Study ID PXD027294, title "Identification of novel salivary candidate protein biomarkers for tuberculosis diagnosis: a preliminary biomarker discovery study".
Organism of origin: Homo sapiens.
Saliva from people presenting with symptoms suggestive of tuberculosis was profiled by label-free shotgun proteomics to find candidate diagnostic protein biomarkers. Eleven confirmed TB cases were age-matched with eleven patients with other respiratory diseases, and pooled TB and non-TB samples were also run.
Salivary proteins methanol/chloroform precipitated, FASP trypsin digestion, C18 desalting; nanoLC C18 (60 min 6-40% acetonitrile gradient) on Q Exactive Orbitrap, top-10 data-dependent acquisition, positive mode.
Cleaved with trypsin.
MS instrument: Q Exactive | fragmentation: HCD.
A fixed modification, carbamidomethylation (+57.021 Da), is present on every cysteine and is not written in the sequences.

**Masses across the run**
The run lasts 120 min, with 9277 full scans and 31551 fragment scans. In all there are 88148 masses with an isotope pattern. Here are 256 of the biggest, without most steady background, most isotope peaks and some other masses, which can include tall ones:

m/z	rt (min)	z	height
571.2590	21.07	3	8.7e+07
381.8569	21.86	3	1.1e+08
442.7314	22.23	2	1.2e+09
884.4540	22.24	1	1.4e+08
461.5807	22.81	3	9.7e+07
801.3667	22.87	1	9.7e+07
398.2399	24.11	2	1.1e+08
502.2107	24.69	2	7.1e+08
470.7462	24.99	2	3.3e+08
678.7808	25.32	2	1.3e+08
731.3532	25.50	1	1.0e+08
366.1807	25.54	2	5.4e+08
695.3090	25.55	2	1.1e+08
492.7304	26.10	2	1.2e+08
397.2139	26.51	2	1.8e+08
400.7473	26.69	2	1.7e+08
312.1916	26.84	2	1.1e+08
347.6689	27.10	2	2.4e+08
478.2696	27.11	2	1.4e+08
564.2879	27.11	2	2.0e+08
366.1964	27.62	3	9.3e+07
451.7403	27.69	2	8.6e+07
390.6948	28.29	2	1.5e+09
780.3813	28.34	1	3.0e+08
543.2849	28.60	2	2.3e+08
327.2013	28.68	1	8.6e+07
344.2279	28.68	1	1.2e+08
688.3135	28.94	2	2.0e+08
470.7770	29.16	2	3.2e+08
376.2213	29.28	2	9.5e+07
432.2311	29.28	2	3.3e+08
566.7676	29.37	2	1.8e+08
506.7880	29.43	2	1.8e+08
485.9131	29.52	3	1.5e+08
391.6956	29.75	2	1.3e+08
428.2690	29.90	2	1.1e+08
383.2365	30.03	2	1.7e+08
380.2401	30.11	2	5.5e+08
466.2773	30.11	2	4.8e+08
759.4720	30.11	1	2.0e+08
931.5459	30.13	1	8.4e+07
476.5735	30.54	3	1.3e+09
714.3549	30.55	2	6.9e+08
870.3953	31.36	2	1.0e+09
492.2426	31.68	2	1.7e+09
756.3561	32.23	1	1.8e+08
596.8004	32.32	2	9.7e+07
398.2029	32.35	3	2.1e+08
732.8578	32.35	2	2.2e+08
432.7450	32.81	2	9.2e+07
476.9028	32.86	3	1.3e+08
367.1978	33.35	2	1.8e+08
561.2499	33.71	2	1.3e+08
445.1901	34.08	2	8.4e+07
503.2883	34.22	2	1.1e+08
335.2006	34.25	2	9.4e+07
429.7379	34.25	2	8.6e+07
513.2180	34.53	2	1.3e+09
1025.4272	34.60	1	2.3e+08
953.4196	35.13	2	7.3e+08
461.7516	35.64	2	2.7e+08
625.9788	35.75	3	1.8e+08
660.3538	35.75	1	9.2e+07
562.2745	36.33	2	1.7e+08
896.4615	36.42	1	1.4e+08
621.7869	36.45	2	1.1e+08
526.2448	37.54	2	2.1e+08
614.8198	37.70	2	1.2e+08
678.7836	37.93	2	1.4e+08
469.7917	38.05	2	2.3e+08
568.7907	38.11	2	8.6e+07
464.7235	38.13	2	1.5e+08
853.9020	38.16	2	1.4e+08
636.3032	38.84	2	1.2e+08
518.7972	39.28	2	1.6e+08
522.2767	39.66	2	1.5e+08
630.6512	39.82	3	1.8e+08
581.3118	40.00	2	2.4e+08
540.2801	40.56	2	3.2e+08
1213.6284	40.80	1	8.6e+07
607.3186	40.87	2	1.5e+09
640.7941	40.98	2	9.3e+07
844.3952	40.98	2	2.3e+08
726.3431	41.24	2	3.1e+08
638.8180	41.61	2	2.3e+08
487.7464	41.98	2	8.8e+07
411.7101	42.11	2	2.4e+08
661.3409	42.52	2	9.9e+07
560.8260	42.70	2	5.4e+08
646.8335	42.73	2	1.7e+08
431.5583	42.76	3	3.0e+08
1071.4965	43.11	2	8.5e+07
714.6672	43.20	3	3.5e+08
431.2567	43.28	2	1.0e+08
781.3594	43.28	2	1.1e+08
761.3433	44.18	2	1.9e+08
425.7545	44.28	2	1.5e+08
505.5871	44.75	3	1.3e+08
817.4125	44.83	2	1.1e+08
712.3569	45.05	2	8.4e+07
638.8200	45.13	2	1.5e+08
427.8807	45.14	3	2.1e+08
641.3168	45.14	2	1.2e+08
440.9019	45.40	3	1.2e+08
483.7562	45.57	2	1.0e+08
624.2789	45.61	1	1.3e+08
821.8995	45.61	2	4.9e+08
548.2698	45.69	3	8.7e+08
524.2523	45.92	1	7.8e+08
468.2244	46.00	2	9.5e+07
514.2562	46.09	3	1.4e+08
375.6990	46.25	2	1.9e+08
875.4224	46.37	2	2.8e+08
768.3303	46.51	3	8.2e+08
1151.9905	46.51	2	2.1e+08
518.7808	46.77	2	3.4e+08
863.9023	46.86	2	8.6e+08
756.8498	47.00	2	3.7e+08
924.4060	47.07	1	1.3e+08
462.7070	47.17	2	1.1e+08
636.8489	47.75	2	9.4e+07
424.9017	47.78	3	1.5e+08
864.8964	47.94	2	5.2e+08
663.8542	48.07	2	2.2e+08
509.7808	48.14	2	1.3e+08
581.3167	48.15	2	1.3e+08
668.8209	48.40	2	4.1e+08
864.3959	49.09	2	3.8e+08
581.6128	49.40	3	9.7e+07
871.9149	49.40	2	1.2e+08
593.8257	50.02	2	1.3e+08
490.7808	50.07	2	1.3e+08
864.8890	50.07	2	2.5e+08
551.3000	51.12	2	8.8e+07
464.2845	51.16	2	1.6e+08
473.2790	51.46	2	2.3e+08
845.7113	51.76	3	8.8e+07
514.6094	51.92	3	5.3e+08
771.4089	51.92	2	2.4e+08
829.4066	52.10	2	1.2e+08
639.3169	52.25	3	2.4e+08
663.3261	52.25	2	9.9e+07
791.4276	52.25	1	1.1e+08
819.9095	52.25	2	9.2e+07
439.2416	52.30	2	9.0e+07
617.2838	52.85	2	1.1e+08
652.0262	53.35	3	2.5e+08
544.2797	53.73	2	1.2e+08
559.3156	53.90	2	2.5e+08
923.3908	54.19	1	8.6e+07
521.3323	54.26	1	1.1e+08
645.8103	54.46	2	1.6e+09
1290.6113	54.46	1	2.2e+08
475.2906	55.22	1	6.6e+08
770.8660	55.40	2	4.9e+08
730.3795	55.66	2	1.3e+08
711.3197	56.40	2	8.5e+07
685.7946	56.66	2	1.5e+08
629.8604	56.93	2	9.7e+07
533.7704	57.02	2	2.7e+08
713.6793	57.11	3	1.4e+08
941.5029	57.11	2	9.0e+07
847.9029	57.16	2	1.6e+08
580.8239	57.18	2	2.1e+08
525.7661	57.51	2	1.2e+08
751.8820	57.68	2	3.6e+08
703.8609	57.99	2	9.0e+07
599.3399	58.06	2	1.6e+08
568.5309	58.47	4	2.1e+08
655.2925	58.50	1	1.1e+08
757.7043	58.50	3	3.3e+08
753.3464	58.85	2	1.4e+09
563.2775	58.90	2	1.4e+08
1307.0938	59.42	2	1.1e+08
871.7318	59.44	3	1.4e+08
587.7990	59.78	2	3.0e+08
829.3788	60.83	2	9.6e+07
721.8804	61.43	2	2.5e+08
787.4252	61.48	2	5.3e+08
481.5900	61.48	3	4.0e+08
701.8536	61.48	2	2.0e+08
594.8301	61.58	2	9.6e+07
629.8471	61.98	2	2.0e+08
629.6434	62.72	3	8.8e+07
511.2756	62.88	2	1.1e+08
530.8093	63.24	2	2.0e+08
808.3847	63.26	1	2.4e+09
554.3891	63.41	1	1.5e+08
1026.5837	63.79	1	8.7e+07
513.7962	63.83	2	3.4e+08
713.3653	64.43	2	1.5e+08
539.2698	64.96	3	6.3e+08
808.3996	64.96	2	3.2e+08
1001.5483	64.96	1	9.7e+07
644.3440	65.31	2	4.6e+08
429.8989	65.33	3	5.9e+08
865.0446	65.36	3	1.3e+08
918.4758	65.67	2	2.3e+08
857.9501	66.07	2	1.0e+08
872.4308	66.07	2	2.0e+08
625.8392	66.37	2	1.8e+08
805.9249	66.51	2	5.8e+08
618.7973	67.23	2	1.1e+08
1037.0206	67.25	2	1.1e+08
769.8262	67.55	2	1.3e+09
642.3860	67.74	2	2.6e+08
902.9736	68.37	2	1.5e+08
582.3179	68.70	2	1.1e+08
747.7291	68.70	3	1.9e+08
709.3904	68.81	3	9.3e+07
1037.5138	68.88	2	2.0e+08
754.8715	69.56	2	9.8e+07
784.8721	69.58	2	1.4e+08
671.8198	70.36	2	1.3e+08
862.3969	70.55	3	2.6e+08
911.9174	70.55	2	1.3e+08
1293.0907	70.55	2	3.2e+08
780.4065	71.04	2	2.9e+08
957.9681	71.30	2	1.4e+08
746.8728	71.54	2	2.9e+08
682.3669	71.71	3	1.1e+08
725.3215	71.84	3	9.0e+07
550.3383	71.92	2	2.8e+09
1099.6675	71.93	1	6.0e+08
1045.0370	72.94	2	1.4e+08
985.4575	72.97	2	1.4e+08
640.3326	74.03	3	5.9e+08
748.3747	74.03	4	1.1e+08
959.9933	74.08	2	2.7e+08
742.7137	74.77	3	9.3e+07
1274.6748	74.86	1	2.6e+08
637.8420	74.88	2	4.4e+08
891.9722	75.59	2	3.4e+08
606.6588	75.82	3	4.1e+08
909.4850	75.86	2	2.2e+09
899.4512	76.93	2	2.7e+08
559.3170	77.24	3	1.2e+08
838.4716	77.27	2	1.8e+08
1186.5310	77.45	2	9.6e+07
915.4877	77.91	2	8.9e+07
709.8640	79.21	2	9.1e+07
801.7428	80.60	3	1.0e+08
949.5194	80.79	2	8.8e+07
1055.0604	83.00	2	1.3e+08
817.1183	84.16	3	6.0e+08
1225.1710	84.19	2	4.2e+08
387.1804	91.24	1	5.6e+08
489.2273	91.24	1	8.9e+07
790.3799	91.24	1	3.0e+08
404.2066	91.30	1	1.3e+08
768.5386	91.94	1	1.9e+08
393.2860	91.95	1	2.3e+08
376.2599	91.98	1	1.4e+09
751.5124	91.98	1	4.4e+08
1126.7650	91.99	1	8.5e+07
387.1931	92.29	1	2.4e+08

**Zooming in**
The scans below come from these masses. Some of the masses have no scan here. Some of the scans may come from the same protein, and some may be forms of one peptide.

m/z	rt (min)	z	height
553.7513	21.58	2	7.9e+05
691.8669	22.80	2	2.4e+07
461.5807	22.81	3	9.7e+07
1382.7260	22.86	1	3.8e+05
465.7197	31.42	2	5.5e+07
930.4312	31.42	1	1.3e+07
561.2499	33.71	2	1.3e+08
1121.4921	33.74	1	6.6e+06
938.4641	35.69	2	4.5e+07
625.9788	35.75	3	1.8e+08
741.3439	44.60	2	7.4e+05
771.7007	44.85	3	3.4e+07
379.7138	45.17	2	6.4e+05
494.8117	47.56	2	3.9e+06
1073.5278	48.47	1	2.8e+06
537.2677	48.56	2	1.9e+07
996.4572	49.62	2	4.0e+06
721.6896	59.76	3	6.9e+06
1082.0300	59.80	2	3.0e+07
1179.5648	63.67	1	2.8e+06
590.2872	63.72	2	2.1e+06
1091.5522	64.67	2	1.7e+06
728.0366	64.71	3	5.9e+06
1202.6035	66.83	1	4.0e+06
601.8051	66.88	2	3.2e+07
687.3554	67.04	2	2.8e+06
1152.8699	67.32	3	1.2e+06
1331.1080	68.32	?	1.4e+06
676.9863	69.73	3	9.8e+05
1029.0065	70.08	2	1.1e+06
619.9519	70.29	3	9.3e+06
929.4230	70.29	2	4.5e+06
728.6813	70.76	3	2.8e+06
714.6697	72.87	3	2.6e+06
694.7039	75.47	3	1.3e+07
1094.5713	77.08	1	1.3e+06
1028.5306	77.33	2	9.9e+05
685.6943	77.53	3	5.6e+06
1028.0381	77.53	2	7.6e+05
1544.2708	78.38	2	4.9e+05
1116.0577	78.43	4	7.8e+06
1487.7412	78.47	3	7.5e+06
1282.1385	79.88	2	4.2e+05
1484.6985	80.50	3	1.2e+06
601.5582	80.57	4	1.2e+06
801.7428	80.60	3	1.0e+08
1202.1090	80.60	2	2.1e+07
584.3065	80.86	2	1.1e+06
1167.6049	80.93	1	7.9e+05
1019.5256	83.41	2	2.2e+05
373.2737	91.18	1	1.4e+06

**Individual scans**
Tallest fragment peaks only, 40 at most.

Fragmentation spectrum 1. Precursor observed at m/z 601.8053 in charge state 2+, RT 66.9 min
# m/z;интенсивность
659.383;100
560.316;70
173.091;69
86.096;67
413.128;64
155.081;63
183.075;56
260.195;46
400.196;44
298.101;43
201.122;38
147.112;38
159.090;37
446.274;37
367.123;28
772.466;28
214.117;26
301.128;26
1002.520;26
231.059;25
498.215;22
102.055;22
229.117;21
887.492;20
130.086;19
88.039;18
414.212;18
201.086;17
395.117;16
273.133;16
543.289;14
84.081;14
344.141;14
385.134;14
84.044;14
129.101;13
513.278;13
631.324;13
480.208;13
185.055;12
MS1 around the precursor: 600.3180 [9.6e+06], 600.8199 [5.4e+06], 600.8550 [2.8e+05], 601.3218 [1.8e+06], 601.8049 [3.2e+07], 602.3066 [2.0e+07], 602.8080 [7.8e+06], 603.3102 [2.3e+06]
First choice: EADDIVNWLK
Conf.: 99%
Identified fragments:
  147.112 y_1+
  260.195 y_2+
  446.274 y_3+
  560.316 y_4+
  659.383 y_5+
  772.466 y_6+
  887.492 y_7+
  1002.520 y_8+
  201.086 b_2+
  129.101 y_1-H2O+
  130.086 y_1-NH3+
  543.289 y_4-NH3+
  183.075 b_2-H2O+
  298.101 b_3-H2O+
  413.128 b_4-H2O+
  102.055 a_1+
  173.091 a_2+
  201.122 DI-CO internal
  214.117 VN internal
  229.117 DI internal
  231.059 DD internal
  273.133 NW-CO internal
  301.128 NW internal
  344.141 DDI internal
  400.196 VNW internal
  414.212 NWL internal
  513.278 IVNW internal
  84.044 imm E-H2O
  84.081 imm K-NH3
  86.096 imm L/I
  88.039 imm D
  159.090 imm W

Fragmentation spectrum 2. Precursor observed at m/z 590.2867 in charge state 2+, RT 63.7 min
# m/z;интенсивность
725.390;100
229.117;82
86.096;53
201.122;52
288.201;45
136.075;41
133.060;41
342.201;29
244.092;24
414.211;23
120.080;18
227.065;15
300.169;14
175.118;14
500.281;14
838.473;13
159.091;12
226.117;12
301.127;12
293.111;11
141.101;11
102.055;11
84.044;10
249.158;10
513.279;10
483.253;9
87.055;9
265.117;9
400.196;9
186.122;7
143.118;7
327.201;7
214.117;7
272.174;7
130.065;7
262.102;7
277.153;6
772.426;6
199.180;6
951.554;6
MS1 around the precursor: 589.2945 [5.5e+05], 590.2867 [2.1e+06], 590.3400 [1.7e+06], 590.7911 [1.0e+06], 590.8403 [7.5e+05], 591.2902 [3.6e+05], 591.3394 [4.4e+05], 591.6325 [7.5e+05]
First choice: IWNVIYEEN
Conf.: 99%
Identified fragments:
  133.060 y_1+
  262.102 y_2+
  300.169 b_2+
  414.211 b_3+
  513.279 b_4+
  244.092 y_2-H2O+
  272.174 a_2+
  327.201 NVI internal
  400.196 WNV internal
  84.044 imm E-H2O
  86.096 imm L/I
  87.055 imm N
  102.055 imm E
  136.075 imm Y
  159.091 imm W

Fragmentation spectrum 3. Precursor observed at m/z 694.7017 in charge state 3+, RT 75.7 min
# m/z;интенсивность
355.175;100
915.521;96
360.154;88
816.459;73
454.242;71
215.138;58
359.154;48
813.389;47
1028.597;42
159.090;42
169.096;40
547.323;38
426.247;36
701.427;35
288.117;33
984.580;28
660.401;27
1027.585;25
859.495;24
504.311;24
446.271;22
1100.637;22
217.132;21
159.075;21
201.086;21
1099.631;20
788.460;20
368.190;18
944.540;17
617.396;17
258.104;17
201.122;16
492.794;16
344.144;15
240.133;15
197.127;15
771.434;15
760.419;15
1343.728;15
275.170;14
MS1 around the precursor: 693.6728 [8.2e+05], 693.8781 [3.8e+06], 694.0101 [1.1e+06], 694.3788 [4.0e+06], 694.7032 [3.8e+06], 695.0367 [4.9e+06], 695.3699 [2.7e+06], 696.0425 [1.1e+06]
First choice: EIPAWVPFDPAAQITK(carb)QK
Conf.: 40%
Identified fragments:
  275.170 y_2+
  446.271 y_3+
  547.323 y_4+
  660.401 y_5+
  788.460 y_6+
  859.495 y_7+
  1027.585 y_9+
  771.434 y_6-NH3+
  215.138 a_2+
  240.133 PAA internal
  355.175 PAW internal
  360.154 PFD internal
  368.190 PAAQ internal
  454.242 PAWV internal
  159.090 imm W

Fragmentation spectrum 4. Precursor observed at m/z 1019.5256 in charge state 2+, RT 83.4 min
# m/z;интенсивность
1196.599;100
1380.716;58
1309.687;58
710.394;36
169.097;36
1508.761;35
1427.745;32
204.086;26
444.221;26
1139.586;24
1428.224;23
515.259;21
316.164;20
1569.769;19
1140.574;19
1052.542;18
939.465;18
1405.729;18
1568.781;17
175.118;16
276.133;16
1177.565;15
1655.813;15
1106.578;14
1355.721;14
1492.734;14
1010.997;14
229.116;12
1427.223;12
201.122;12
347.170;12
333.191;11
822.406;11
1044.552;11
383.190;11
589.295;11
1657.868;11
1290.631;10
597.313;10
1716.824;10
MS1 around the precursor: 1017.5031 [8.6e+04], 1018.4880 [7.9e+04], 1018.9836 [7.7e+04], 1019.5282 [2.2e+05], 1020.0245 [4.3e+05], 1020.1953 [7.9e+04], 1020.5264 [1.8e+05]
First choice: DVPAFQALGSLNDLQFFR
Conf.: 99%
Identified fragments:
  175.118 y_1+
  597.313 y_4+
  710.394 y_5+
  939.465 y_7+
  1052.542 y_8+
  1139.586 y_9+
  1196.599 y_10+
  1309.687 y_11+
  1380.716 y_12+
  1508.761 y_13+
  1655.813 y_14+
  383.190 b_4+
  1569.769 b_15+
  1716.824 b_16+
  1010.997 parent-NH3++
  169.097 PA internal
  201.122 SL internal
  229.116 DL internal
  276.133 FQ internal
  316.164 PAF internal
  347.170 AFQ internal
  444.221 PAFQ internal
  515.259 PAFQA internal

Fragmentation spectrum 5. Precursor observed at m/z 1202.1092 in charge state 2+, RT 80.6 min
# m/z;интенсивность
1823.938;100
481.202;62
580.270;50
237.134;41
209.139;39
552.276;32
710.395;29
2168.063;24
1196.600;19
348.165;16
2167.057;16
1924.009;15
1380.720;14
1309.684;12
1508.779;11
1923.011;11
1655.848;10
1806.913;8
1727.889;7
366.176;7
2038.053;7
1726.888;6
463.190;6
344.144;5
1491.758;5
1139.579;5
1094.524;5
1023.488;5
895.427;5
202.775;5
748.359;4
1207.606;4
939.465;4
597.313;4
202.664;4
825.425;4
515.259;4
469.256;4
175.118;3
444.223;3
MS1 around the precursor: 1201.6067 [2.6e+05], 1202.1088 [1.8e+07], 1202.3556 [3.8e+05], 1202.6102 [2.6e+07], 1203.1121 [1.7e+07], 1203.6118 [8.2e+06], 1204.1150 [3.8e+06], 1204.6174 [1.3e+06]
Relative to scan 4, this peptide measures about 365.17 Da heavier. The peaks in common include scan 4's y_5+, y_7+, y_9+, y_10+, y_11+, y_12+, y_13+ and y_14+. Moved by the same mass: that scan's b_4+ to 748.359 (b_7+ here).
First choice: HVEDVPAFQALGSLNDLQFFR
Conf.: 99%
Identified fragments:
  175.118 y_1+
  469.256 y_3+
  597.313 y_4+
  710.395 y_5+
  825.425 y_6+
  939.465 y_7+
  1139.579 y_9+
  1196.600 y_10+
  1309.684 y_11+
  1380.720 y_12+
  1508.779 y_13+
  1655.848 y_14+
  1726.888 y_15+
  1823.938 y_16+
  1923.011 y_17+
  2167.057 y_19+
  237.134 b_2+
  366.176 b_3+
  481.202 b_4+
  580.270 b_5+
  748.359 b_7+
  895.427 b_8+
  1023.488 b_9+
  1094.524 b_10+
  1207.606 b_11+
  1491.758 y_13-NH3+
  348.165 b_3-H2O+
  463.190 b_4-H2O+
  209.139 a_2+
  552.276 a_5+
  344.144 VED internal
  444.223 PAFQ internal
  515.259 PAFQA internal
  1727.889 y_15+ 13C
  1924.009 y_17+ 13C
  2168.063 y_19+ 13C

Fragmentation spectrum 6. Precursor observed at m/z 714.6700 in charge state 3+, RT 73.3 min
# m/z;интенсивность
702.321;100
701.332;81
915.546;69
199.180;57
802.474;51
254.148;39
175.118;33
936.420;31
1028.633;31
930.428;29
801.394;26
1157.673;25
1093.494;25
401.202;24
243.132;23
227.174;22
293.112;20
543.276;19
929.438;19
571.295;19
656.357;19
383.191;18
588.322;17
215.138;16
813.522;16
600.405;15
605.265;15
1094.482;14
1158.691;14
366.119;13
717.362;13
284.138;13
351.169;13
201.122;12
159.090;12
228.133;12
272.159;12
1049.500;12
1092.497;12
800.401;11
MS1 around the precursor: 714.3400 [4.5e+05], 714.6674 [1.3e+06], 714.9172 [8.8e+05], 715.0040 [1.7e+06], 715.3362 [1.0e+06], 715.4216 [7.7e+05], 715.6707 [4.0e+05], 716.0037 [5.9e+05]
First choice: K(carb)QLCSFEIYEVPWEDR
Conf.: 35%
Identified fragments:
  175.118 y_1+
  605.265 y_4+
  702.321 y_5+
  801.394 y_6+
  401.202 y_6++
  930.428 y_7+
  1093.494 y_8+
  936.420 b_7+
  1049.500 b_8+
  159.090 imm W

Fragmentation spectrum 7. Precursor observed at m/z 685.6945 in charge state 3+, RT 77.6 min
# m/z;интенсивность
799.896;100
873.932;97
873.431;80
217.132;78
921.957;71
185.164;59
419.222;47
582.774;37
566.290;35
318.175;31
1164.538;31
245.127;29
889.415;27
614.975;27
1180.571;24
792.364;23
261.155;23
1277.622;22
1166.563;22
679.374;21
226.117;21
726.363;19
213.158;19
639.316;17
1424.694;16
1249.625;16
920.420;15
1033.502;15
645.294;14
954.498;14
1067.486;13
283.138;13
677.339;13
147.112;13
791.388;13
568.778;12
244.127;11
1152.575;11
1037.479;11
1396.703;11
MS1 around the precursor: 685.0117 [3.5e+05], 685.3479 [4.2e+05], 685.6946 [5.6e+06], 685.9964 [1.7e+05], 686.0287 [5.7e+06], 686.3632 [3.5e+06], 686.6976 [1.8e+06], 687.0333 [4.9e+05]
First choice: VLPFFERPDFQLFTGNK
Conf.: 99%
Identified fragments:
  147.112 y_1+
  261.155 y_2+
  318.175 y_3+
  419.222 y_4+
  566.290 y_5+
  679.374 y_6+
  954.498 y_8+
  726.363 y_12++
  799.896 y_13++
  873.431 y_14++
  921.957 y_15++
  614.975 y_15+++
  213.158 b_2+
  244.127 y_2-NH3+
  791.388 y_13-NH3++
  185.164 a_2+
  217.132 PF-CO internal
  245.127 PF internal
  677.339 PFFER internal
  873.932 y_14++ 13C

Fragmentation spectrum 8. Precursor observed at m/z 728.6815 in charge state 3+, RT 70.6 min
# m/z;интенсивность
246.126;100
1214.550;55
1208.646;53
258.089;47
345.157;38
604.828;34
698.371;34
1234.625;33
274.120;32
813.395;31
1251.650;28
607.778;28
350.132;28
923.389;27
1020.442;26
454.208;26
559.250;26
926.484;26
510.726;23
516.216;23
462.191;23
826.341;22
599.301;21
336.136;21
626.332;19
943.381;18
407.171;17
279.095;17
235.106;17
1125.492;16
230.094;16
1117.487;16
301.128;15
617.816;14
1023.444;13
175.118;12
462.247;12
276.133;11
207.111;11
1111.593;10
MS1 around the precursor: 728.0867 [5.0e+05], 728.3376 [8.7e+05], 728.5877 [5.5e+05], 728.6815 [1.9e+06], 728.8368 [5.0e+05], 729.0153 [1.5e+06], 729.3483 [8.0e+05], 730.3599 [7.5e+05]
First choice: no confident match

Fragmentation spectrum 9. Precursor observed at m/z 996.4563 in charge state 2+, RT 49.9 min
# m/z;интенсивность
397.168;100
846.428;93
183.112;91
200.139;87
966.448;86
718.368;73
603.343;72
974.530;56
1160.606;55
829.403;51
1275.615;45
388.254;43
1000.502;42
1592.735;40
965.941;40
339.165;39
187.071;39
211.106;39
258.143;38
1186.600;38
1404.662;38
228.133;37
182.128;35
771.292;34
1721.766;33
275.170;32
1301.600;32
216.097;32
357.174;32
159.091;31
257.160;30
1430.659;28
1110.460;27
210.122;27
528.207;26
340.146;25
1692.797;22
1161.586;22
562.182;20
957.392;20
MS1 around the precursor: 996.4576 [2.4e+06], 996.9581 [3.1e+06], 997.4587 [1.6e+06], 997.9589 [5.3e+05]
First choice: no confident match

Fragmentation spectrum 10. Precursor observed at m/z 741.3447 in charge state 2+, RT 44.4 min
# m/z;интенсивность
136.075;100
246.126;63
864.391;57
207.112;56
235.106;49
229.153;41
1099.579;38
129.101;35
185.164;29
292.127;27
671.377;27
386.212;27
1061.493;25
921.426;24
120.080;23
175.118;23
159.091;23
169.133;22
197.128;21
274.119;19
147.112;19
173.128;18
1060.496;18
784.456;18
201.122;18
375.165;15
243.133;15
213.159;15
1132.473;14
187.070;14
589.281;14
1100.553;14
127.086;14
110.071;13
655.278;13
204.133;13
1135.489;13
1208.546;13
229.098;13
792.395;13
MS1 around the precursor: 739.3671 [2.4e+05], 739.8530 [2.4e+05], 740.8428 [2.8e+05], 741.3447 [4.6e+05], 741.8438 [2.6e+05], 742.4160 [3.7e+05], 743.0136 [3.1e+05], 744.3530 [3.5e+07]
First choice: CLTWEGQQFQGK
Conf.: 99%
Identified fragments:
  147.112 y_1+
  204.133 y_2+
  792.395 y_7+
  921.426 y_8+
  1208.546 y_10+
  274.119 b_2+
  375.165 b_3+
  129.101 y_1-H2O+
  1132.473 b_9-H2O+
  246.126 a_2+
  120.080 imm F
  159.091 imm W

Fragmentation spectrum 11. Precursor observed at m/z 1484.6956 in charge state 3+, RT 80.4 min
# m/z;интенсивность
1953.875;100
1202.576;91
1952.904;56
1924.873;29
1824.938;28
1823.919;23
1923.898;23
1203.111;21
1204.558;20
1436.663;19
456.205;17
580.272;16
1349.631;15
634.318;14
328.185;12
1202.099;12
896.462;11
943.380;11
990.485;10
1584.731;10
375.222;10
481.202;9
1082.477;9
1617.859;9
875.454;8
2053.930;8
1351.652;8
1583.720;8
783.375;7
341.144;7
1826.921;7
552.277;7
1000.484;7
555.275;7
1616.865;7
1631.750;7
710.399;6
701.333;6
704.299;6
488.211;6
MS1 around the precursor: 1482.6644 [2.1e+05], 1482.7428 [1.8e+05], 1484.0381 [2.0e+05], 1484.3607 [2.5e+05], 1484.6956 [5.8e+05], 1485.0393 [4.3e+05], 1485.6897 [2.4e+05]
First choice: VVELPTEEPEVGSTCLASGWGSIEPEN(deam)FSFPDDLQCVDLK
Conf.: 45%
Competing matches: VVELPTEEPEVGSTCLASGWGSIEPENFSFPDDLQCVDLK isolated at M+1 - 40%
Identified fragments under the best match:
  375.222 y_3+
  634.318 y_5+
  875.454 y_7+
  990.485 y_8+
  1202.576 y_10+
  1349.631 y_11+
  1436.663 y_12+
  1583.720 y_13+
  328.185 b_3+
  488.211 CVDL internal
  1584.731 y_13+ 13C

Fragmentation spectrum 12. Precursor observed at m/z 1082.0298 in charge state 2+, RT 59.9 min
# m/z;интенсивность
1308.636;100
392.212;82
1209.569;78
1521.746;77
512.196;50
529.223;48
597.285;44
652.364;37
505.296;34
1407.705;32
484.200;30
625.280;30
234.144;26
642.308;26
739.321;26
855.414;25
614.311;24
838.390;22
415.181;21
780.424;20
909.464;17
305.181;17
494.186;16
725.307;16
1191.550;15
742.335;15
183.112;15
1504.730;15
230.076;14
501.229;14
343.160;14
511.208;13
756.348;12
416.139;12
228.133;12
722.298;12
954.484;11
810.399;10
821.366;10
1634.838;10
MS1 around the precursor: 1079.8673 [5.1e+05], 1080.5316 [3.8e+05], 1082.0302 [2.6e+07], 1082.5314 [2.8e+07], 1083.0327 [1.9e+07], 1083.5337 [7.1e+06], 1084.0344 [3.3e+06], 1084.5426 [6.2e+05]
First choice: LGEDNINVVEGNEQFISASK
Conf.: 99%
Identified fragments:
  234.144 y_2+
  305.181 y_3+
  392.212 y_4+
  505.296 y_5+
  652.364 y_6+
  780.424 y_7+
  909.464 y_8+
  1209.569 y_11+
  1308.636 y_12+
  1407.705 y_13+
  1521.746 y_14+
  1634.838 y_15+
  415.181 b_4+
  529.223 b_5+
  642.308 b_6+
  756.348 b_7+
  855.414 b_8+
  954.484 b_9+
  1191.550 y_11-H2O+
  1504.730 y_14-NH3+
  511.208 b_5-H2O+
  512.196 b_5-NH3+
  625.280 b_6-NH3+
  739.321 b_7-NH3+
  838.390 b_8-NH3+
  501.229 a_5+
  614.311 a_6+
  228.133 NI internal
  230.076 DN internal
  343.160 DNI internal
  416.139 GEDN internal

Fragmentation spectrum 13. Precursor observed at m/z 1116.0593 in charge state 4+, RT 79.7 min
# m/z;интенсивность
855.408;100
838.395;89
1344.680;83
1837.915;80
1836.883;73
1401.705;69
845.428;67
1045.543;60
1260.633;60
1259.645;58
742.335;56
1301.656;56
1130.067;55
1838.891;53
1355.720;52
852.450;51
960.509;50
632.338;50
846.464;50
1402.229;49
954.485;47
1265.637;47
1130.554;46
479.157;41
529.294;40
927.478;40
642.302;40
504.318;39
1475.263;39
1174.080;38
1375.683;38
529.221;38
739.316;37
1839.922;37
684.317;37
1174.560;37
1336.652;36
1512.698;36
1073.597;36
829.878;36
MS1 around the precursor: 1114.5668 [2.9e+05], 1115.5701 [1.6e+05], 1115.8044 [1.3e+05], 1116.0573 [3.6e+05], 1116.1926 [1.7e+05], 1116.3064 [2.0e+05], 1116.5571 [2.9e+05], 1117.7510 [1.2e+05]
First choice: LGEDNINVVEGNEQFISAS(fo)KSIVH(ox)PSYNSNTLNNDIMLIK
Conf.: 35%
Identified fragments:
  504.318 y_4+
  846.464 y_7+
  960.509 y_8+
  1073.597 y_9+
  1836.883 y_16+
  1402.229 y_25++
  529.221 b_5+
  642.302 b_6+
  855.408 b_8+
  954.485 b_9+
  1130.554 b_21++
  1336.652 y_24-H2O++
  739.316 b_7-NH3+
  838.395 b_8-NH3+

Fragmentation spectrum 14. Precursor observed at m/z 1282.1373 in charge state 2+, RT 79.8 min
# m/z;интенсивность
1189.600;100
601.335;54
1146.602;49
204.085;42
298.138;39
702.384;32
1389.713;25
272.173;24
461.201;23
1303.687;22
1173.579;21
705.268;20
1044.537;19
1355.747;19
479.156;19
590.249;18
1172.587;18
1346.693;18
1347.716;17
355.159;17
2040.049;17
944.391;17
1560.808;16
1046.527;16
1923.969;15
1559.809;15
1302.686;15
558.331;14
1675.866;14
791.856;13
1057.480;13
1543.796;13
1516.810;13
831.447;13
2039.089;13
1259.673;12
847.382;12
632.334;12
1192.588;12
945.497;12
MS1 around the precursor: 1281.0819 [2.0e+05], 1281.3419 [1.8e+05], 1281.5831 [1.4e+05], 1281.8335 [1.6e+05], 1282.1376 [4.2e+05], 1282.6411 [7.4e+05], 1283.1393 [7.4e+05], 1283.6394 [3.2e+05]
First choice: WLPAEYEDGLSLPFGWTPGK(carb)TR
Conf.: 35%
Identified fragments:
  601.335 y_5+
  702.384 y_6+
  1189.600 y_10+
  1302.686 y_11+
  1389.713 y_12+
  1559.809 y_14+
  1172.587 y_10-NH3+
  272.173 a_2+
  298.138 PAE internal
  461.201 PAEY internal
  705.268 PAEYED internal
  1303.687 y_11+ 13C
  1560.808 y_14+ 13C

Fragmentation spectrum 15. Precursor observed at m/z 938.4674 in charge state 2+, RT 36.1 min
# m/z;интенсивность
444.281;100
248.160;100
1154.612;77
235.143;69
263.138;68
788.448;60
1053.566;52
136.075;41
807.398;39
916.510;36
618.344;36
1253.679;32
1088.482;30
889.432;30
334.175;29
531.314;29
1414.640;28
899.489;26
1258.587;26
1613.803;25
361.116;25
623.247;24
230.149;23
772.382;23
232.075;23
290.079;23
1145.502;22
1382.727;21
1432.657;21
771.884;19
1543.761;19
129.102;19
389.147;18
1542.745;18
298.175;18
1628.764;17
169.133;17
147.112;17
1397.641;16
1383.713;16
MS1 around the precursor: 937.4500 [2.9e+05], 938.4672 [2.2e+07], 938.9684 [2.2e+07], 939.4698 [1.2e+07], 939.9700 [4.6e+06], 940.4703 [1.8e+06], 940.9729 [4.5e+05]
First choice: VYACEVTHQGLSSPVTK
Conf.: 99%
Identified fragments:
  147.112 y_1+
  248.160 y_2+
  444.281 y_4+
  531.314 y_5+
  618.344 y_6+
  788.448 y_8+
  916.510 y_9+
  1053.566 y_10+
  1154.612 y_11+
  1253.679 y_12+
  1382.727 y_13+
  1542.745 y_14+
  771.884 y_14++
  1613.803 y_15+
  807.398 y_15++
  263.138 b_2+
  334.175 b_3+
  623.247 b_5+
  1088.482 b_9+
  1145.502 b_10+
  1258.587 b_11+
  1432.657 b_13+
  1628.764 b_15+
  129.102 y_1-H2O+
  230.149 y_2-H2O+
  899.489 y_9-NH3+
  1414.640 b_13-H2O+
  235.143 a_2+
  232.075 AC internal
  290.079 CE internal
  298.175 PVT internal
  361.116 ACE internal
  389.147 CEV internal
  136.075 imm Y
  772.382 y_14++ 13C
  1543.761 y_14+ 13C

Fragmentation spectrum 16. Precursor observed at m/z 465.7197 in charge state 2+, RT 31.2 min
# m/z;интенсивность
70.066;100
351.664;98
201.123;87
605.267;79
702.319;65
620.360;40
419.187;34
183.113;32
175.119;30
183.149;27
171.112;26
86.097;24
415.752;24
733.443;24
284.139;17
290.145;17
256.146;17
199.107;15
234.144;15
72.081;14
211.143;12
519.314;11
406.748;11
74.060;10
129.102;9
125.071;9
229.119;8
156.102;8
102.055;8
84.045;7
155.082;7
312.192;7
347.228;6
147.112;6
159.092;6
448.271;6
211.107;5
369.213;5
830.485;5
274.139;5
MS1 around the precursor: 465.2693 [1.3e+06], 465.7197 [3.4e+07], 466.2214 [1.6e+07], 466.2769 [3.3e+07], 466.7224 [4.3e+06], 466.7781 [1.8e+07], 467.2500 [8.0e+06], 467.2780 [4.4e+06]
First choice: EVPWEDR
Conf.: 99%
Identified fragments:
  175.119 y_1+
  290.145 y_2+
  419.187 y_3+
  605.267 y_4+
  702.319 y_5+
  351.664 y_5++
  229.119 b_2+
  211.107 b_2-H2O+
  102.055 a_1+
  201.123 a_2+
  256.146 PW-CO internal
  284.139 PW internal
  70.066 imm P
  72.081 imm V
  84.045 imm E-H2O
  159.092 imm W

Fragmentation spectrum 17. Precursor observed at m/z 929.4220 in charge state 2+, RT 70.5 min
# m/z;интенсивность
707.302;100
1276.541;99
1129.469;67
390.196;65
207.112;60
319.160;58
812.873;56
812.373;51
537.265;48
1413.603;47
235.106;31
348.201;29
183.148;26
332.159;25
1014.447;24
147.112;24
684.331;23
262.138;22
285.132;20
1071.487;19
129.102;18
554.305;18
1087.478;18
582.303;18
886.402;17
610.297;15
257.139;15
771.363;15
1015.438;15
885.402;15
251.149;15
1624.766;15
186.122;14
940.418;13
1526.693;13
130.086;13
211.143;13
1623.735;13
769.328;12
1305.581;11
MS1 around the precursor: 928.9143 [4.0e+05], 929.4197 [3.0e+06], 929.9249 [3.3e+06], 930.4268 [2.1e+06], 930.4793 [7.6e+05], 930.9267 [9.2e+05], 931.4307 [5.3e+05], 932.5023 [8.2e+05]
First choice: SFPLHFDENSFFAGDK
Conf.: 99%
Identified fragments:
  147.112 y_1+
  262.138 y_2+
  319.160 y_3+
  390.196 y_4+
  537.265 y_5+
  684.331 y_6+
  771.363 y_7+
  885.402 y_8+
  1014.447 y_9+
  1129.469 y_10+
  1276.541 y_11+
  1413.603 y_12+
  707.302 y_12++
  1526.693 y_13+
  1623.735 y_14+
  812.373 y_14++
  235.106 b_2+
  332.159 b_3+
  582.303 b_5+
  1087.478 b_9+
  129.102 y_1-H2O+
  130.086 y_1-NH3+
  207.112 a_2+
  554.305 a_5+
  183.148 PL-CO internal
  211.143 PL internal
  251.149 LH internal
  257.139 HF-CO internal
  285.132 HF internal
  348.201 PLH internal
  610.297 PLHFD internal
  812.873 y_14++ 13C
  886.402 y_8+ 13C

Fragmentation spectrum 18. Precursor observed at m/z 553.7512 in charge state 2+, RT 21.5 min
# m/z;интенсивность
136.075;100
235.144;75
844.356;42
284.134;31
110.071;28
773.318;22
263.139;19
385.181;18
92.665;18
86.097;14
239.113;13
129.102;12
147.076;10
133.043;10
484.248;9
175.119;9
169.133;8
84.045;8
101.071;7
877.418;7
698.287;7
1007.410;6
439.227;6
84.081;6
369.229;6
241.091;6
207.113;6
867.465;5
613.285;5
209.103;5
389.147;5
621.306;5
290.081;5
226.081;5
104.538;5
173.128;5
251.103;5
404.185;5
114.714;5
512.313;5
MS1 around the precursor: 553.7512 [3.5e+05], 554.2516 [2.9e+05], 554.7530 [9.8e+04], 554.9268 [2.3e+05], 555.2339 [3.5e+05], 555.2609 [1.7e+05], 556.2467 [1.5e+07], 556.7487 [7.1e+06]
Against scan 15, this peptide measures about 769.43 Da lighter. The peaks in common include that scan's b_2+. Shifted by that mass: scan 15's y_9+ to 147.076 (y_1+ here), y_10+ to 284.134 (y_2+ here), y_11+ to 385.181 (y_3+ here), y_12+ to 484.248 (y_4+ here), y_13+ to 613.285 (y_5+ here).
First choice: VYACEVTHQ
Conf.: 99%
Identified fragments:
  147.076 y_1+
  284.134 y_2+
  385.181 y_3+
  484.248 y_4+
  613.285 y_5+
  773.318 y_6+
  844.356 y_7+
  1007.410 y_8+
  263.139 b_2+
  235.144 a_2+
  239.113 TH internal
  389.147 CEV internal
  84.045 imm E-H2O
  101.071 imm Q
  110.071 imm H
  133.043 imm C(cam)
  136.075 imm Y

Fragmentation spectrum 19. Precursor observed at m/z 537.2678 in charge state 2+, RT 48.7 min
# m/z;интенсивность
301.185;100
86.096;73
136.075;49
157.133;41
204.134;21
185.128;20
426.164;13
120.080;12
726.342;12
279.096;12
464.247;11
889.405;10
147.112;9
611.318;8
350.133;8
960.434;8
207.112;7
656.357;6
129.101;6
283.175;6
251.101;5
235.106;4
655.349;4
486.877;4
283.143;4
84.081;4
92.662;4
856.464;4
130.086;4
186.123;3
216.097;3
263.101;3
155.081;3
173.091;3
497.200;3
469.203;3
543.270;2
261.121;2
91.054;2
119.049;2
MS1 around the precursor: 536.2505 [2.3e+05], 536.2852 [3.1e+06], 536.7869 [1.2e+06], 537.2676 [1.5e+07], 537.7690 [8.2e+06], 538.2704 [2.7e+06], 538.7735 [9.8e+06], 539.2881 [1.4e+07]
First choice: LAYDFYPGK
Conf.: 99%
Identified fragments:
  147.112 y_1+
  204.134 y_2+
  301.185 y_3+
  464.247 y_4+
  611.318 y_5+
  726.342 y_6+
  889.405 y_7+
  960.434 y_8+
  185.128 b_2+
  129.101 y_1-H2O+
  130.086 y_1-NH3+
  186.123 y_2-H2O+
  283.175 y_3-H2O+
  157.133 a_2+
  155.081 PG internal
  207.112 AY-CO internal
  235.106 AY internal
  251.101 YD-CO internal
  261.121 YP internal
  263.101 DF internal
  279.096 YD internal
  350.133 AYD internal
  426.164 YDF internal
  497.200 AYDF internal
  84.081 imm K-NH3
  86.096 imm L/I
  120.080 imm F
  136.075 imm Y

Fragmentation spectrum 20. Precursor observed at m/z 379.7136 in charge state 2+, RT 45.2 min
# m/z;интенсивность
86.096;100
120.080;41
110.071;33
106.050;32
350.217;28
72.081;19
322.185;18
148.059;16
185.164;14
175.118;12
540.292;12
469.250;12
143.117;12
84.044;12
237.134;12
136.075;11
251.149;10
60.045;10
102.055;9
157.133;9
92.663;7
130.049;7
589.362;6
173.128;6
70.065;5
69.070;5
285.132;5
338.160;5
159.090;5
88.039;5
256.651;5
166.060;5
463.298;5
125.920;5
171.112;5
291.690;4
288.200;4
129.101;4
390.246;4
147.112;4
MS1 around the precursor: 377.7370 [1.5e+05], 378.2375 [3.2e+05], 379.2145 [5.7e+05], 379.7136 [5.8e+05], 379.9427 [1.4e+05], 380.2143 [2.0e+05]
First choice: ALHFAIS
Conf.: 90%
Identified fragments:
  106.050 y_1+
  322.185 b_3+
  469.250 b_4+
  540.292 b_5+
  88.039 y_1-H2O+
  157.133 a_2+
  251.149 LH internal
  285.132 HF internal
  60.045 imm S
  86.096 imm L/I
  110.071 imm H
  120.080 imm F

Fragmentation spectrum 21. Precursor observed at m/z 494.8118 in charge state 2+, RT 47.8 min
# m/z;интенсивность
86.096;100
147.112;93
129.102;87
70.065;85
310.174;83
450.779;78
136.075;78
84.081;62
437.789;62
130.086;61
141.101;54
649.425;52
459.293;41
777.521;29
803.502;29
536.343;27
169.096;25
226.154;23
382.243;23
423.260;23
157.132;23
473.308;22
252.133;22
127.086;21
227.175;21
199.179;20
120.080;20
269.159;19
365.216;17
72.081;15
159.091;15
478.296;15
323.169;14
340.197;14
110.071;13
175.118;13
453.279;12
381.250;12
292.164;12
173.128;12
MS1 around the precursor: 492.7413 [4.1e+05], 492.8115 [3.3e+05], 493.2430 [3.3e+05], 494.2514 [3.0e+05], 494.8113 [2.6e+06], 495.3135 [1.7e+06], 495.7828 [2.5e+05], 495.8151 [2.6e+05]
First choice: (carb)-APKLLIYK
Conf.: 55%
Competing matches: APK(carb)LLIYK - 35%
Identified fragments under the best match:
  147.112 y_1+
  310.174 y_2+
  423.260 y_3+
  536.343 y_4+
  649.425 y_5+
  777.521 y_6+
  437.789 y_7++
  340.197 b_3+
  453.279 b_4+
  129.102 y_1-H2O+
  130.086 y_1-NH3+
  292.164 y_2-H2O+
  323.169 b_3-NH3+
  199.179 LL-CO internal
  226.154 PK internal
  227.175 LL internal
  70.065 imm P
  84.081 imm K-NH3
  86.096 imm L/I
  136.075 imm Y

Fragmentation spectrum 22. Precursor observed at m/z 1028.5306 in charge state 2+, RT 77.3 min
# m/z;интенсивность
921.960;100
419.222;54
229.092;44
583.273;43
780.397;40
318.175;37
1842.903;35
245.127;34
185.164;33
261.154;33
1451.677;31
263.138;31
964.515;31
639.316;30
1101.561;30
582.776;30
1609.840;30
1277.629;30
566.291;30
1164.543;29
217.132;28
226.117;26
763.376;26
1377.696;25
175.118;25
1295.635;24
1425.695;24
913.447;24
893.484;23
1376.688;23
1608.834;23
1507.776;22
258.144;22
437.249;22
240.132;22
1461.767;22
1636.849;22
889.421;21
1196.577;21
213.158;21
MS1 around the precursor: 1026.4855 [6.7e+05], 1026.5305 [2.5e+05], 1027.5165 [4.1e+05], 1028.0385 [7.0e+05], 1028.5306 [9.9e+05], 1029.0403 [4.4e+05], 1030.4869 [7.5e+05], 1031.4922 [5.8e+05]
First choice: VLPFFERPDFQLFTGNK isolated at M+1
Conf.: 40%
Identified fragments:
  261.154 y_2+
  318.175 y_3+
  419.222 y_4+
  566.291 y_5+
  1842.903 y_15+
  921.960 y_15++
  213.158 b_2+
  1101.561 b_9+
  1376.688 b_11+
  1636.849 b_13+
  913.447 y_15-NH3++
  185.164 a_2+
  1377.696 b_11+ 13C

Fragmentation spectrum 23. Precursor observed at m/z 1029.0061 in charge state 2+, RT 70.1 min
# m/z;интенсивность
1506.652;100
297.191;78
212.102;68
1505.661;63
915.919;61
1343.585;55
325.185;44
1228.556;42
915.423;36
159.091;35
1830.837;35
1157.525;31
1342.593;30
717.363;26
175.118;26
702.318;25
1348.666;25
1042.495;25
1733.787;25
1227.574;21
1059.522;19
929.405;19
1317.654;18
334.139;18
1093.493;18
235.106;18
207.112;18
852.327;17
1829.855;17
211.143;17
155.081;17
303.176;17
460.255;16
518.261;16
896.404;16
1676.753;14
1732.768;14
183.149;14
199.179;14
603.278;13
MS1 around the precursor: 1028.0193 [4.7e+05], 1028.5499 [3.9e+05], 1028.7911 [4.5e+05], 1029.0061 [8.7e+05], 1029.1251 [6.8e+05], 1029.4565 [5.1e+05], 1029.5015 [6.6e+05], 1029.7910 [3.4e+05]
First choice: IIPGGIYDADLN(-nh3)DEWVQR
Conf.: 70%
Identified fragments:
  175.118 y_1+
  303.176 y_2+
  717.363 y_5+
  929.405 y_7+
  1042.495 y_8+
  1157.525 y_9+
  1228.556 y_10+
  1343.585 y_11+
  1506.652 y_12+
  1676.753 y_14+
  1733.787 y_15+
  1830.837 y_16+
  915.919 y_16++
  199.179 a_2+
  155.081 PG internal
  183.149 IP-CO internal
  211.143 IP internal
  212.102 PGG internal
  325.185 IPGG internal
  603.278 PGGIYD internal
  159.091 imm W

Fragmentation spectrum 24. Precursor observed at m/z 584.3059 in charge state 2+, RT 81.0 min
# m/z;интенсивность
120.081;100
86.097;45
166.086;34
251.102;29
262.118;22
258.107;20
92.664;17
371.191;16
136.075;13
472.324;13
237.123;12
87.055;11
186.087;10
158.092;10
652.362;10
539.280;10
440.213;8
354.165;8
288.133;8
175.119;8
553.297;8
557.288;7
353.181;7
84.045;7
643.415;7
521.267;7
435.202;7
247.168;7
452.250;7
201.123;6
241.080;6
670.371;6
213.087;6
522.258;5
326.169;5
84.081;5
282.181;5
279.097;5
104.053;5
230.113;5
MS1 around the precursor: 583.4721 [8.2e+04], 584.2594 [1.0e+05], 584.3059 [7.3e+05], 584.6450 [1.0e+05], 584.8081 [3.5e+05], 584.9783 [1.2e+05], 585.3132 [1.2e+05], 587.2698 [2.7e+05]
First choice: QEIVSLFNAF
Conf.: 99%
Identified fragments:
  166.086 y_1+
  237.123 y_2+
  258.107 b_2+
  371.191 b_3+
  557.288 b_5+
  670.371 b_6+
  241.080 b_2-NH3+
  353.181 b_3-H2O+
  354.165 b_3-NH3+
  452.250 b_4-H2O+
  539.280 b_5-H2O+
  652.362 b_6-H2O+
  230.113 a_2+
  158.092 NA-CO internal
  186.087 NA internal
  201.123 SL internal
  262.118 FN internal
  84.045 imm E-H2O
  86.097 imm L/I
  87.055 imm N
  120.081 imm F

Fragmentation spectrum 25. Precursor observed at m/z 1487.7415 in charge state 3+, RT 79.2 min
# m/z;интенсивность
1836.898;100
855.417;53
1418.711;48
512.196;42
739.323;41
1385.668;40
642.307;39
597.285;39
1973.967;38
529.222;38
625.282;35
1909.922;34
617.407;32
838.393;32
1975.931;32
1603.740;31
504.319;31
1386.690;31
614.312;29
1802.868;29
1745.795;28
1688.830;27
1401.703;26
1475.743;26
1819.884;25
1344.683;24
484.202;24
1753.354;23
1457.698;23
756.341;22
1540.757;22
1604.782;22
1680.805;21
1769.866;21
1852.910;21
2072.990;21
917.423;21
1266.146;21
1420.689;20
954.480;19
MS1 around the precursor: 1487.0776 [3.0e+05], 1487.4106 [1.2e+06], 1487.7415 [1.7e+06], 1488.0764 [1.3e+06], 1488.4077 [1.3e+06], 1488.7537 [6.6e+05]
First choice: LGEDNINVVEGNEQFIS(fo)ASKSIVH(ox)PSYNSNTLNNDIMLIK
Conf.: 15%
Competing matches: LGEDNINVVEGNEQFIS(fo)ASKSIVHPSYNSNTLNNDIM(ox)LIK - 5%; LGEDNINVVEGNEQFISAS(fo)KSIVHPSYNSNTLNNDIM(ox)LIK - 5%; LGEDNINVVEGNEQFISASKS(fo)IVHPSYNSNTLNNDIM(ox)LIK - 5%
Identified fragments under the best match:
  504.319 y_4+
  617.407 y_5+
  1836.898 y_16+
  1475.743 y_26++
  529.222 b_5+
  642.307 b_6+
  756.341 b_7+
  855.417 b_8+
  954.480 b_9+
  1819.884 y_16-NH3+
  1680.805 y_30-H2O++
  2072.990 y_37-NH3++
  512.196 b_5-NH3+
  625.282 b_6-NH3+
  739.323 b_7-NH3+
  838.393 b_8-NH3+
  614.312 a_6+

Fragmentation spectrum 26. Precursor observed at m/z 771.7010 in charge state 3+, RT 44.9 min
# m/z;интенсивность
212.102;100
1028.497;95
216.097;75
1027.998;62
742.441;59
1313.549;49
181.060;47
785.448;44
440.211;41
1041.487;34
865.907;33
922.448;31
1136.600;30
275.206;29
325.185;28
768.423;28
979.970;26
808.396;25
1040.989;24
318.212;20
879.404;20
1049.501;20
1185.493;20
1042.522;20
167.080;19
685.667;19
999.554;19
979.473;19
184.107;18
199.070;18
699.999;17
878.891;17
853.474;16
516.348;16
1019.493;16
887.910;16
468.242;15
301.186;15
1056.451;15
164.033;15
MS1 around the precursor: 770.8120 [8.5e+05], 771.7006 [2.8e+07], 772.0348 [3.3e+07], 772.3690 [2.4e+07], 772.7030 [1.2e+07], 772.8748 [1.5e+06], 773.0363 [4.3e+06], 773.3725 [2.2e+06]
First choice: none found

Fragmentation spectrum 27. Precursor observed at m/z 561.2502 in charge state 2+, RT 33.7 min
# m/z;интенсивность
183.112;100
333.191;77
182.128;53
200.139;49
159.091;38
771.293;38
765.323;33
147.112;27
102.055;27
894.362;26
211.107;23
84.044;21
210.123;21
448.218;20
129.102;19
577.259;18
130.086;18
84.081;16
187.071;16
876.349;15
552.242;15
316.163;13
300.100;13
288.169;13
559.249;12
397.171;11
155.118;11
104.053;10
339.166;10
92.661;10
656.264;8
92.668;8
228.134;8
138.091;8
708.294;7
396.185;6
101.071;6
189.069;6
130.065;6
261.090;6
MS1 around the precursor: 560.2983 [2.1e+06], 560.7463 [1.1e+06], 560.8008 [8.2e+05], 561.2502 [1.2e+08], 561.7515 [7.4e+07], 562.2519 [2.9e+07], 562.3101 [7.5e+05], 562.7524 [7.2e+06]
First choice: QVEGMEDWK
Conf.: 99%
Identified fragments:
  147.112 y_1+
  333.191 y_2+
  448.218 y_3+
  577.259 y_4+
  708.294 y_5+
  765.323 y_6+
  894.362 y_7+
  228.134 b_2+
  129.102 y_1-H2O+
  130.086 y_1-NH3+
  316.163 y_2-NH3+
  559.249 y_4-H2O+
  876.349 y_7-H2O+
  210.123 b_2-H2O+
  211.107 b_2-NH3+
  339.166 b_3-H2O+
  396.185 b_4-H2O+
  397.171 b_4-NH3+
  656.264 b_6-H2O+
  771.293 b_7-H2O+
  101.071 a_1+
  200.139 a_2+
  552.242 parent-H2O++
  187.071 EG internal
  189.069 GM internal
  261.090 ME internal
  84.044 imm E-H2O
  84.081 imm K-NH3
  102.055 imm E
  104.053 imm M
  159.091 imm W

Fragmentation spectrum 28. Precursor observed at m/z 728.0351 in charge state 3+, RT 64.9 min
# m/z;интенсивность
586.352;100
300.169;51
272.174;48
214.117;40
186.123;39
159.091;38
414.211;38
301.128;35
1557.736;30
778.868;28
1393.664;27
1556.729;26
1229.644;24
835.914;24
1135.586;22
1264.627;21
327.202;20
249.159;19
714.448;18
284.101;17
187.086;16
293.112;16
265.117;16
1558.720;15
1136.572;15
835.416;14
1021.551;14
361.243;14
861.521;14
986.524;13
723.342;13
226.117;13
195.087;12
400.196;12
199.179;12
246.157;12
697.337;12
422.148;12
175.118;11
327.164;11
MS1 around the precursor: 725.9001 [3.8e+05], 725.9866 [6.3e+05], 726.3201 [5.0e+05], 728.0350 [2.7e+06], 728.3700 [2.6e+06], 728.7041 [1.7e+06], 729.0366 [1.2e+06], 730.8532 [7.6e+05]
Compared with scan 2, this peptide measures about 1002.52 Da heavier. Recurring here: that scan's b_2+ and b_3+. Shifted by that mass: that scan's y_1+ to 1135.586 (y_9+ here), y_2+ to 1264.627 (y_10+ here).
First choice: IWNVIYEENCFKPQTIK
Conf.: 99%
Identified fragments:
  361.243 y_3+
  586.352 y_5+
  714.448 y_6+
  861.521 y_7+
  1021.551 y_8+
  1135.586 y_9+
  1264.627 y_10+
  1393.664 y_11+
  697.337 y_11++
  1556.729 y_12+
  778.868 y_12++
  835.416 y_13++
  300.169 b_2+
  414.211 b_3+
  272.174 a_2+
  186.123 NV-CO internal
  214.117 NV internal
  226.117 PQ internal
  265.117 YE-CO internal
  293.112 YE internal
  301.128 WN internal
  327.164 PQT internal
  327.202 NVI internal
  400.196 WNV internal
  422.148 NCF internal
  159.091 imm W
  835.914 y_13++ 13C
  1557.736 y_12+ 13C

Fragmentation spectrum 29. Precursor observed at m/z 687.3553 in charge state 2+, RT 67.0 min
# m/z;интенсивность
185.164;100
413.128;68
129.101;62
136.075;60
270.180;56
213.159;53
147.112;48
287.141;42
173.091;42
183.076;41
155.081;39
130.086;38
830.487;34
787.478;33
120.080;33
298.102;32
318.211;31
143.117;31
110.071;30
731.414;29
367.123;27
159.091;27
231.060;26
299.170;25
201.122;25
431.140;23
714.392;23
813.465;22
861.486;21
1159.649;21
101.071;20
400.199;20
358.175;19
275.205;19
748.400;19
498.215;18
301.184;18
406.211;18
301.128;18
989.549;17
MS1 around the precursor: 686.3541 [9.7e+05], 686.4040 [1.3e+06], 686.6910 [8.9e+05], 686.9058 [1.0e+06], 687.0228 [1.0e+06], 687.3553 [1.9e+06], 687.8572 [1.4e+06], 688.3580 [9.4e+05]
Compared with scan 1, this peptide measures about 171.10 Da heavier. Recurring here: scan 1's y_1+. Moved by the same mass: that scan's y_4+ to 731.414 (y_5+ here), y_5+ to 830.487 (y_6+ here).
First choice: EADDIVNWLK(carb)K
Conf.: 90%
Identified fragments:
  147.112 y_1+
  318.211 y_2+
  731.414 y_5+
  830.487 y_6+
  431.140 b_4+
  129.101 y_1-H2O+
  130.086 y_1-NH3+
  301.184 y_2-NH3+
  714.392 y_5-NH3+
  183.076 b_2-H2O+
  298.102 b_3-H2O+
  413.128 b_4-H2O+
  173.091 a_2+
  159.091 imm W

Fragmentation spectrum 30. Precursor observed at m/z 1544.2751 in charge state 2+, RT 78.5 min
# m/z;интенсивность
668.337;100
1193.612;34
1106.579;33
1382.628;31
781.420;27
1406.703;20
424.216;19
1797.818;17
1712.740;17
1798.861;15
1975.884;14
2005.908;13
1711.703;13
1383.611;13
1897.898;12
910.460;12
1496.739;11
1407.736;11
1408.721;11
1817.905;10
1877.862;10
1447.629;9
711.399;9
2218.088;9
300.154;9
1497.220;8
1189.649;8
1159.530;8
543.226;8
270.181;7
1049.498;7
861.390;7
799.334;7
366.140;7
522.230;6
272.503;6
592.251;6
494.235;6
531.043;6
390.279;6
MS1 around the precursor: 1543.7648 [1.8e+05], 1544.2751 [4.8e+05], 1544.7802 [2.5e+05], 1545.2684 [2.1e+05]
First choice: VVAELQAGTCFIN(deam)NYNVSPVELPFGGYK
Conf.: 35%
Competing matches: VVAELQAGTCFINN(deam)YNVSPVELPFGGYK - 30%; VVAELQAGTCFINNYNVSPVELPFGGYK isolated at M+1 - 20%
Identified fragments under the best match:
  424.216 y_4+
  668.337 y_6+
  781.420 y_7+
  910.460 y_8+
  1106.579 y_10+
  1193.612 y_11+
  1798.861 y_16+
  270.181 b_3+
  711.399 b_7+
  1159.530 b_11-NH3+
  1877.862 b_17-NH3+
  300.154 VAE internal
  522.230 PFGGY internal

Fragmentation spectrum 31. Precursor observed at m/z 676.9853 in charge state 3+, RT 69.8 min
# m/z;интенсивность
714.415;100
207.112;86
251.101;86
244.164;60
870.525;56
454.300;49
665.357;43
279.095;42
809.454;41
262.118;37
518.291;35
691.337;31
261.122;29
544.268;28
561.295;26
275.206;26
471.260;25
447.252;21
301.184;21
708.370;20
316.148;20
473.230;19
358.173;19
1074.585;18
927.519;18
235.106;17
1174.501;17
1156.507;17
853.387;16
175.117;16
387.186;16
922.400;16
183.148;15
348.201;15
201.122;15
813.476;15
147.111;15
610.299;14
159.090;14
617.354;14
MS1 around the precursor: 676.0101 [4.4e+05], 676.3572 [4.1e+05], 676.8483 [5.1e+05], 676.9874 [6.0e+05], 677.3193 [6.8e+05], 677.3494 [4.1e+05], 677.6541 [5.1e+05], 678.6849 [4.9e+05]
First choice: none found

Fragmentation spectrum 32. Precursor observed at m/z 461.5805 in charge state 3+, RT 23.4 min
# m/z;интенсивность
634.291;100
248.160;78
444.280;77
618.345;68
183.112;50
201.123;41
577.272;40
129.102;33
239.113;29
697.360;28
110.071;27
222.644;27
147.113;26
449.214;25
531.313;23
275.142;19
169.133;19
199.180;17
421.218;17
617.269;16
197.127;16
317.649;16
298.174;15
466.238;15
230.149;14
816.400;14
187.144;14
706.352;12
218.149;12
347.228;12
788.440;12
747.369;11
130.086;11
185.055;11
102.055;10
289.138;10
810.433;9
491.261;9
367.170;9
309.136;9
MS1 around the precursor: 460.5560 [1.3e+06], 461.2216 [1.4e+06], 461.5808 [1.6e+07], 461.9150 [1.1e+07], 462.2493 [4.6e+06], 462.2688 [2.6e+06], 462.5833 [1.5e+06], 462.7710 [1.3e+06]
Compared with scan 15, this peptide measures about 493.20 Da lighter. Recurring here: scan 15's y_1+, y_2+, y_4+, y_5+ and y_6+.
First choice: EVTHQGLSSPVTK
Conf.: 99%
Identified fragments:
  147.113 y_1+
  248.160 y_2+
  347.228 y_3+
  444.280 y_4+
  222.644 y_4++
  531.313 y_5+
  618.345 y_6+
  129.102 y_1-H2O+
  130.086 y_1-NH3+
  230.149 y_2-H2O+
  449.214 b_4-H2O+
  577.272 b_5-H2O+
  289.138 b_5-H2O++
  634.291 b_6-H2O+
  317.649 b_6-H2O++
  102.055 a_1+
  201.123 a_2+
  169.133 PV-CO internal
  197.127 PV internal
  239.113 TH internal
  298.174 PVT internal
  367.170 THQ internal
  466.238 VTHQ internal
  110.071 imm H

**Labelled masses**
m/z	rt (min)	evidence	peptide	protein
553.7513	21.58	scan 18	VYACEVTHQ	Immunoglobulin kappa light chain (P0DOX7) (or a close relative)
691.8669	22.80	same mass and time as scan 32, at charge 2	EVTHQGLSSPVTK	Immunoglobulin kappa light chain (P0DOX7) (or a close relative)
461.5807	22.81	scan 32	EVTHQGLSSPVTK	Immunoglobulin kappa light chain (P0DOX7) (or a close relative)
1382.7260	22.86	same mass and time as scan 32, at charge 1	EVTHQGLSSPVTK	Immunoglobulin kappa light chain (P0DOX7) (or a close relative)
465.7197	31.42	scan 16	EVPWEDR	CST4 (or a close relative)
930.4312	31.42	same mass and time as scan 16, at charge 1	EVPWEDR	CST4 (or a close relative)
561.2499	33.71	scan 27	QVEGMEDWK	AZGP1
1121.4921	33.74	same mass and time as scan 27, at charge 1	QVEGMEDWK	AZGP1
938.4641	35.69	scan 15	VYACEVTHQGLSSPVTK	Immunoglobulin kappa light chain (P0DOX7) (or a close relative)
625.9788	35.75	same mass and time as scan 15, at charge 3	VYACEVTHQGLSSPVTK	Immunoglobulin kappa light chain (P0DOX7) (or a close relative)
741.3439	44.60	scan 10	CLTWEGQQFQGK	NUTF2
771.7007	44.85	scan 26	not assigned	-
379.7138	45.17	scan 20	ALHFAIS	CST4 (or a close relative)
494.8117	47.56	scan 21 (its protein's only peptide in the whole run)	(carb)-APKLLIYK (site uncertain)	IGKV1-5 (rests on one peptide)
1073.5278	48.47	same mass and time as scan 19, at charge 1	LAYDFYPGK	AZGP1
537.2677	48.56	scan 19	LAYDFYPGK	AZGP1
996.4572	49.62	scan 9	not assigned	-
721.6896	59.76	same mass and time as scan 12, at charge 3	LGEDNINVVEGNEQFISASK	PRSS1 of Bos taurus, a contaminant
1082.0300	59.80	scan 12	LGEDNINVVEGNEQFISASK	PRSS1 of Bos taurus, a contaminant
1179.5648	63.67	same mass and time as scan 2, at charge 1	IWNVIYEEN	ERO1A
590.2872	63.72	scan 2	IWNVIYEEN	ERO1A
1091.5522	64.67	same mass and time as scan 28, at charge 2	IWNVIYEENCFKPQTIK	ERO1A
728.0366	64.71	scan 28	IWNVIYEENCFKPQTIK	ERO1A
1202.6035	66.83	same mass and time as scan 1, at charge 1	EADDIVNWLK	P4HB
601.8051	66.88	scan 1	EADDIVNWLK	P4HB
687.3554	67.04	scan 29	EADDIVNWLK(carb)K	P4HB
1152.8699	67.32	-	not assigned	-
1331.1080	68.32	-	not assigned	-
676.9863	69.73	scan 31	not assigned	-
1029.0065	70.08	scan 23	IIPGGIYDADLN(-nh3)DEWVQR (uncertain)	CST4, if the peptide is right
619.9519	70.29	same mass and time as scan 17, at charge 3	SFPLHFDENSFFAGDK	ERO1A
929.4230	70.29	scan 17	SFPLHFDENSFFAGDK	ERO1A
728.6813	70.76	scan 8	not assigned	-
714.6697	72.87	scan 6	K(carb)QLCSFEIYEVPWEDR (only a guess)	CST4, if the peptide is right
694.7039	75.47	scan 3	EIPAWVPFDPAAQITK(carb)QK (only a guess)	AZGP1, if the peptide is right
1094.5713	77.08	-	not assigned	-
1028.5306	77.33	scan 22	VLPFFERPDFQLFTGNK isolated at M+1 (only a guess)	ERO1A, if the peptide is right
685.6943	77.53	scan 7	VLPFFERPDFQLFTGNK	ERO1A
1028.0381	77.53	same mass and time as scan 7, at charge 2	VLPFFERPDFQLFTGNK	ERO1A
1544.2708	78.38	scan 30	VVAELQAGTCFIN(deam)NYNVSPVELPFGGYK (uncertain)	ALDH9A1
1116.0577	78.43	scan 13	LGEDNINVVEGNEQFISAS(fo)KSIVH(ox)PSYNSNTLNNDIMLIK (only a guess)	PRSS1 of Bos taurus, a contaminant, if the peptide is right
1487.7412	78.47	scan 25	LGEDNINVVEGNEQFIS(fo)ASKSIVH(ox)PSYNSNTLNNDIMLIK (only a guess)	PRSS1 of Bos taurus, a contaminant, if the peptide is right
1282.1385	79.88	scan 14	WLPAEYEDGLSLPFGWTPGK(carb)TR (only a guess)	LPO, if the peptide is right
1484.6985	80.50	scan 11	VVELPTEEPEVGSTCLASGWGSIEPEN(deam)FSFPDDLQCVDLK (uncertain)	KLK1
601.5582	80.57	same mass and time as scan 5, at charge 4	HVEDVPAFQALGSLNDLQFFR	AZGP1
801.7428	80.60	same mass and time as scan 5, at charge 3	HVEDVPAFQALGSLNDLQFFR	AZGP1
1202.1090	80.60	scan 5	HVEDVPAFQALGSLNDLQFFR	AZGP1
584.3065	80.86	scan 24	QEIVSLFNAF	ERO1A
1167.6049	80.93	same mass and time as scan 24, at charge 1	QEIVSLFNAF	ERO1A
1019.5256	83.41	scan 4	DVPAFQALGSLNDLQFFR	AZGP1
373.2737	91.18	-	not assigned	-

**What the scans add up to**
- Scans 1 and 29: 2 peptides of Protein disulfide-isomerase (P4HB, P07237). These scans cover residues 121-131 of its 508 residues.
- Scans 2, 7, 17, 24 and 28: 5 peptides of ERO1-like protein alpha (ERO1A, Q96HE7). These scans cover residues 199-215, 318-334, 353-368 and 438-447 of its 468 residues. Scan 22 may belong here too.
- Scans 4, 5, 19 and 27: 4 peptides of Zinc-alpha-2-glycoprotein (AZGP1, P25311). These scans cover residues 40-60, 76-84 and 226-234 of its 298 residues. Scan 3 may belong here too.
- Scans 15, 18 and 32: 3 peptides of Immunoglobulin kappa light chain (P0DOX7). These scans cover residues 191-207 of its 214 residues. Each could also come from a close relative.
- Scans 16 and 20: 2 peptides of Cystatin-S (CST4, P01036). These scans cover residues 47-53 and 124-130 of its 141 residues. Each could also come from a close relative. Scans 6 and 23 may belong here too.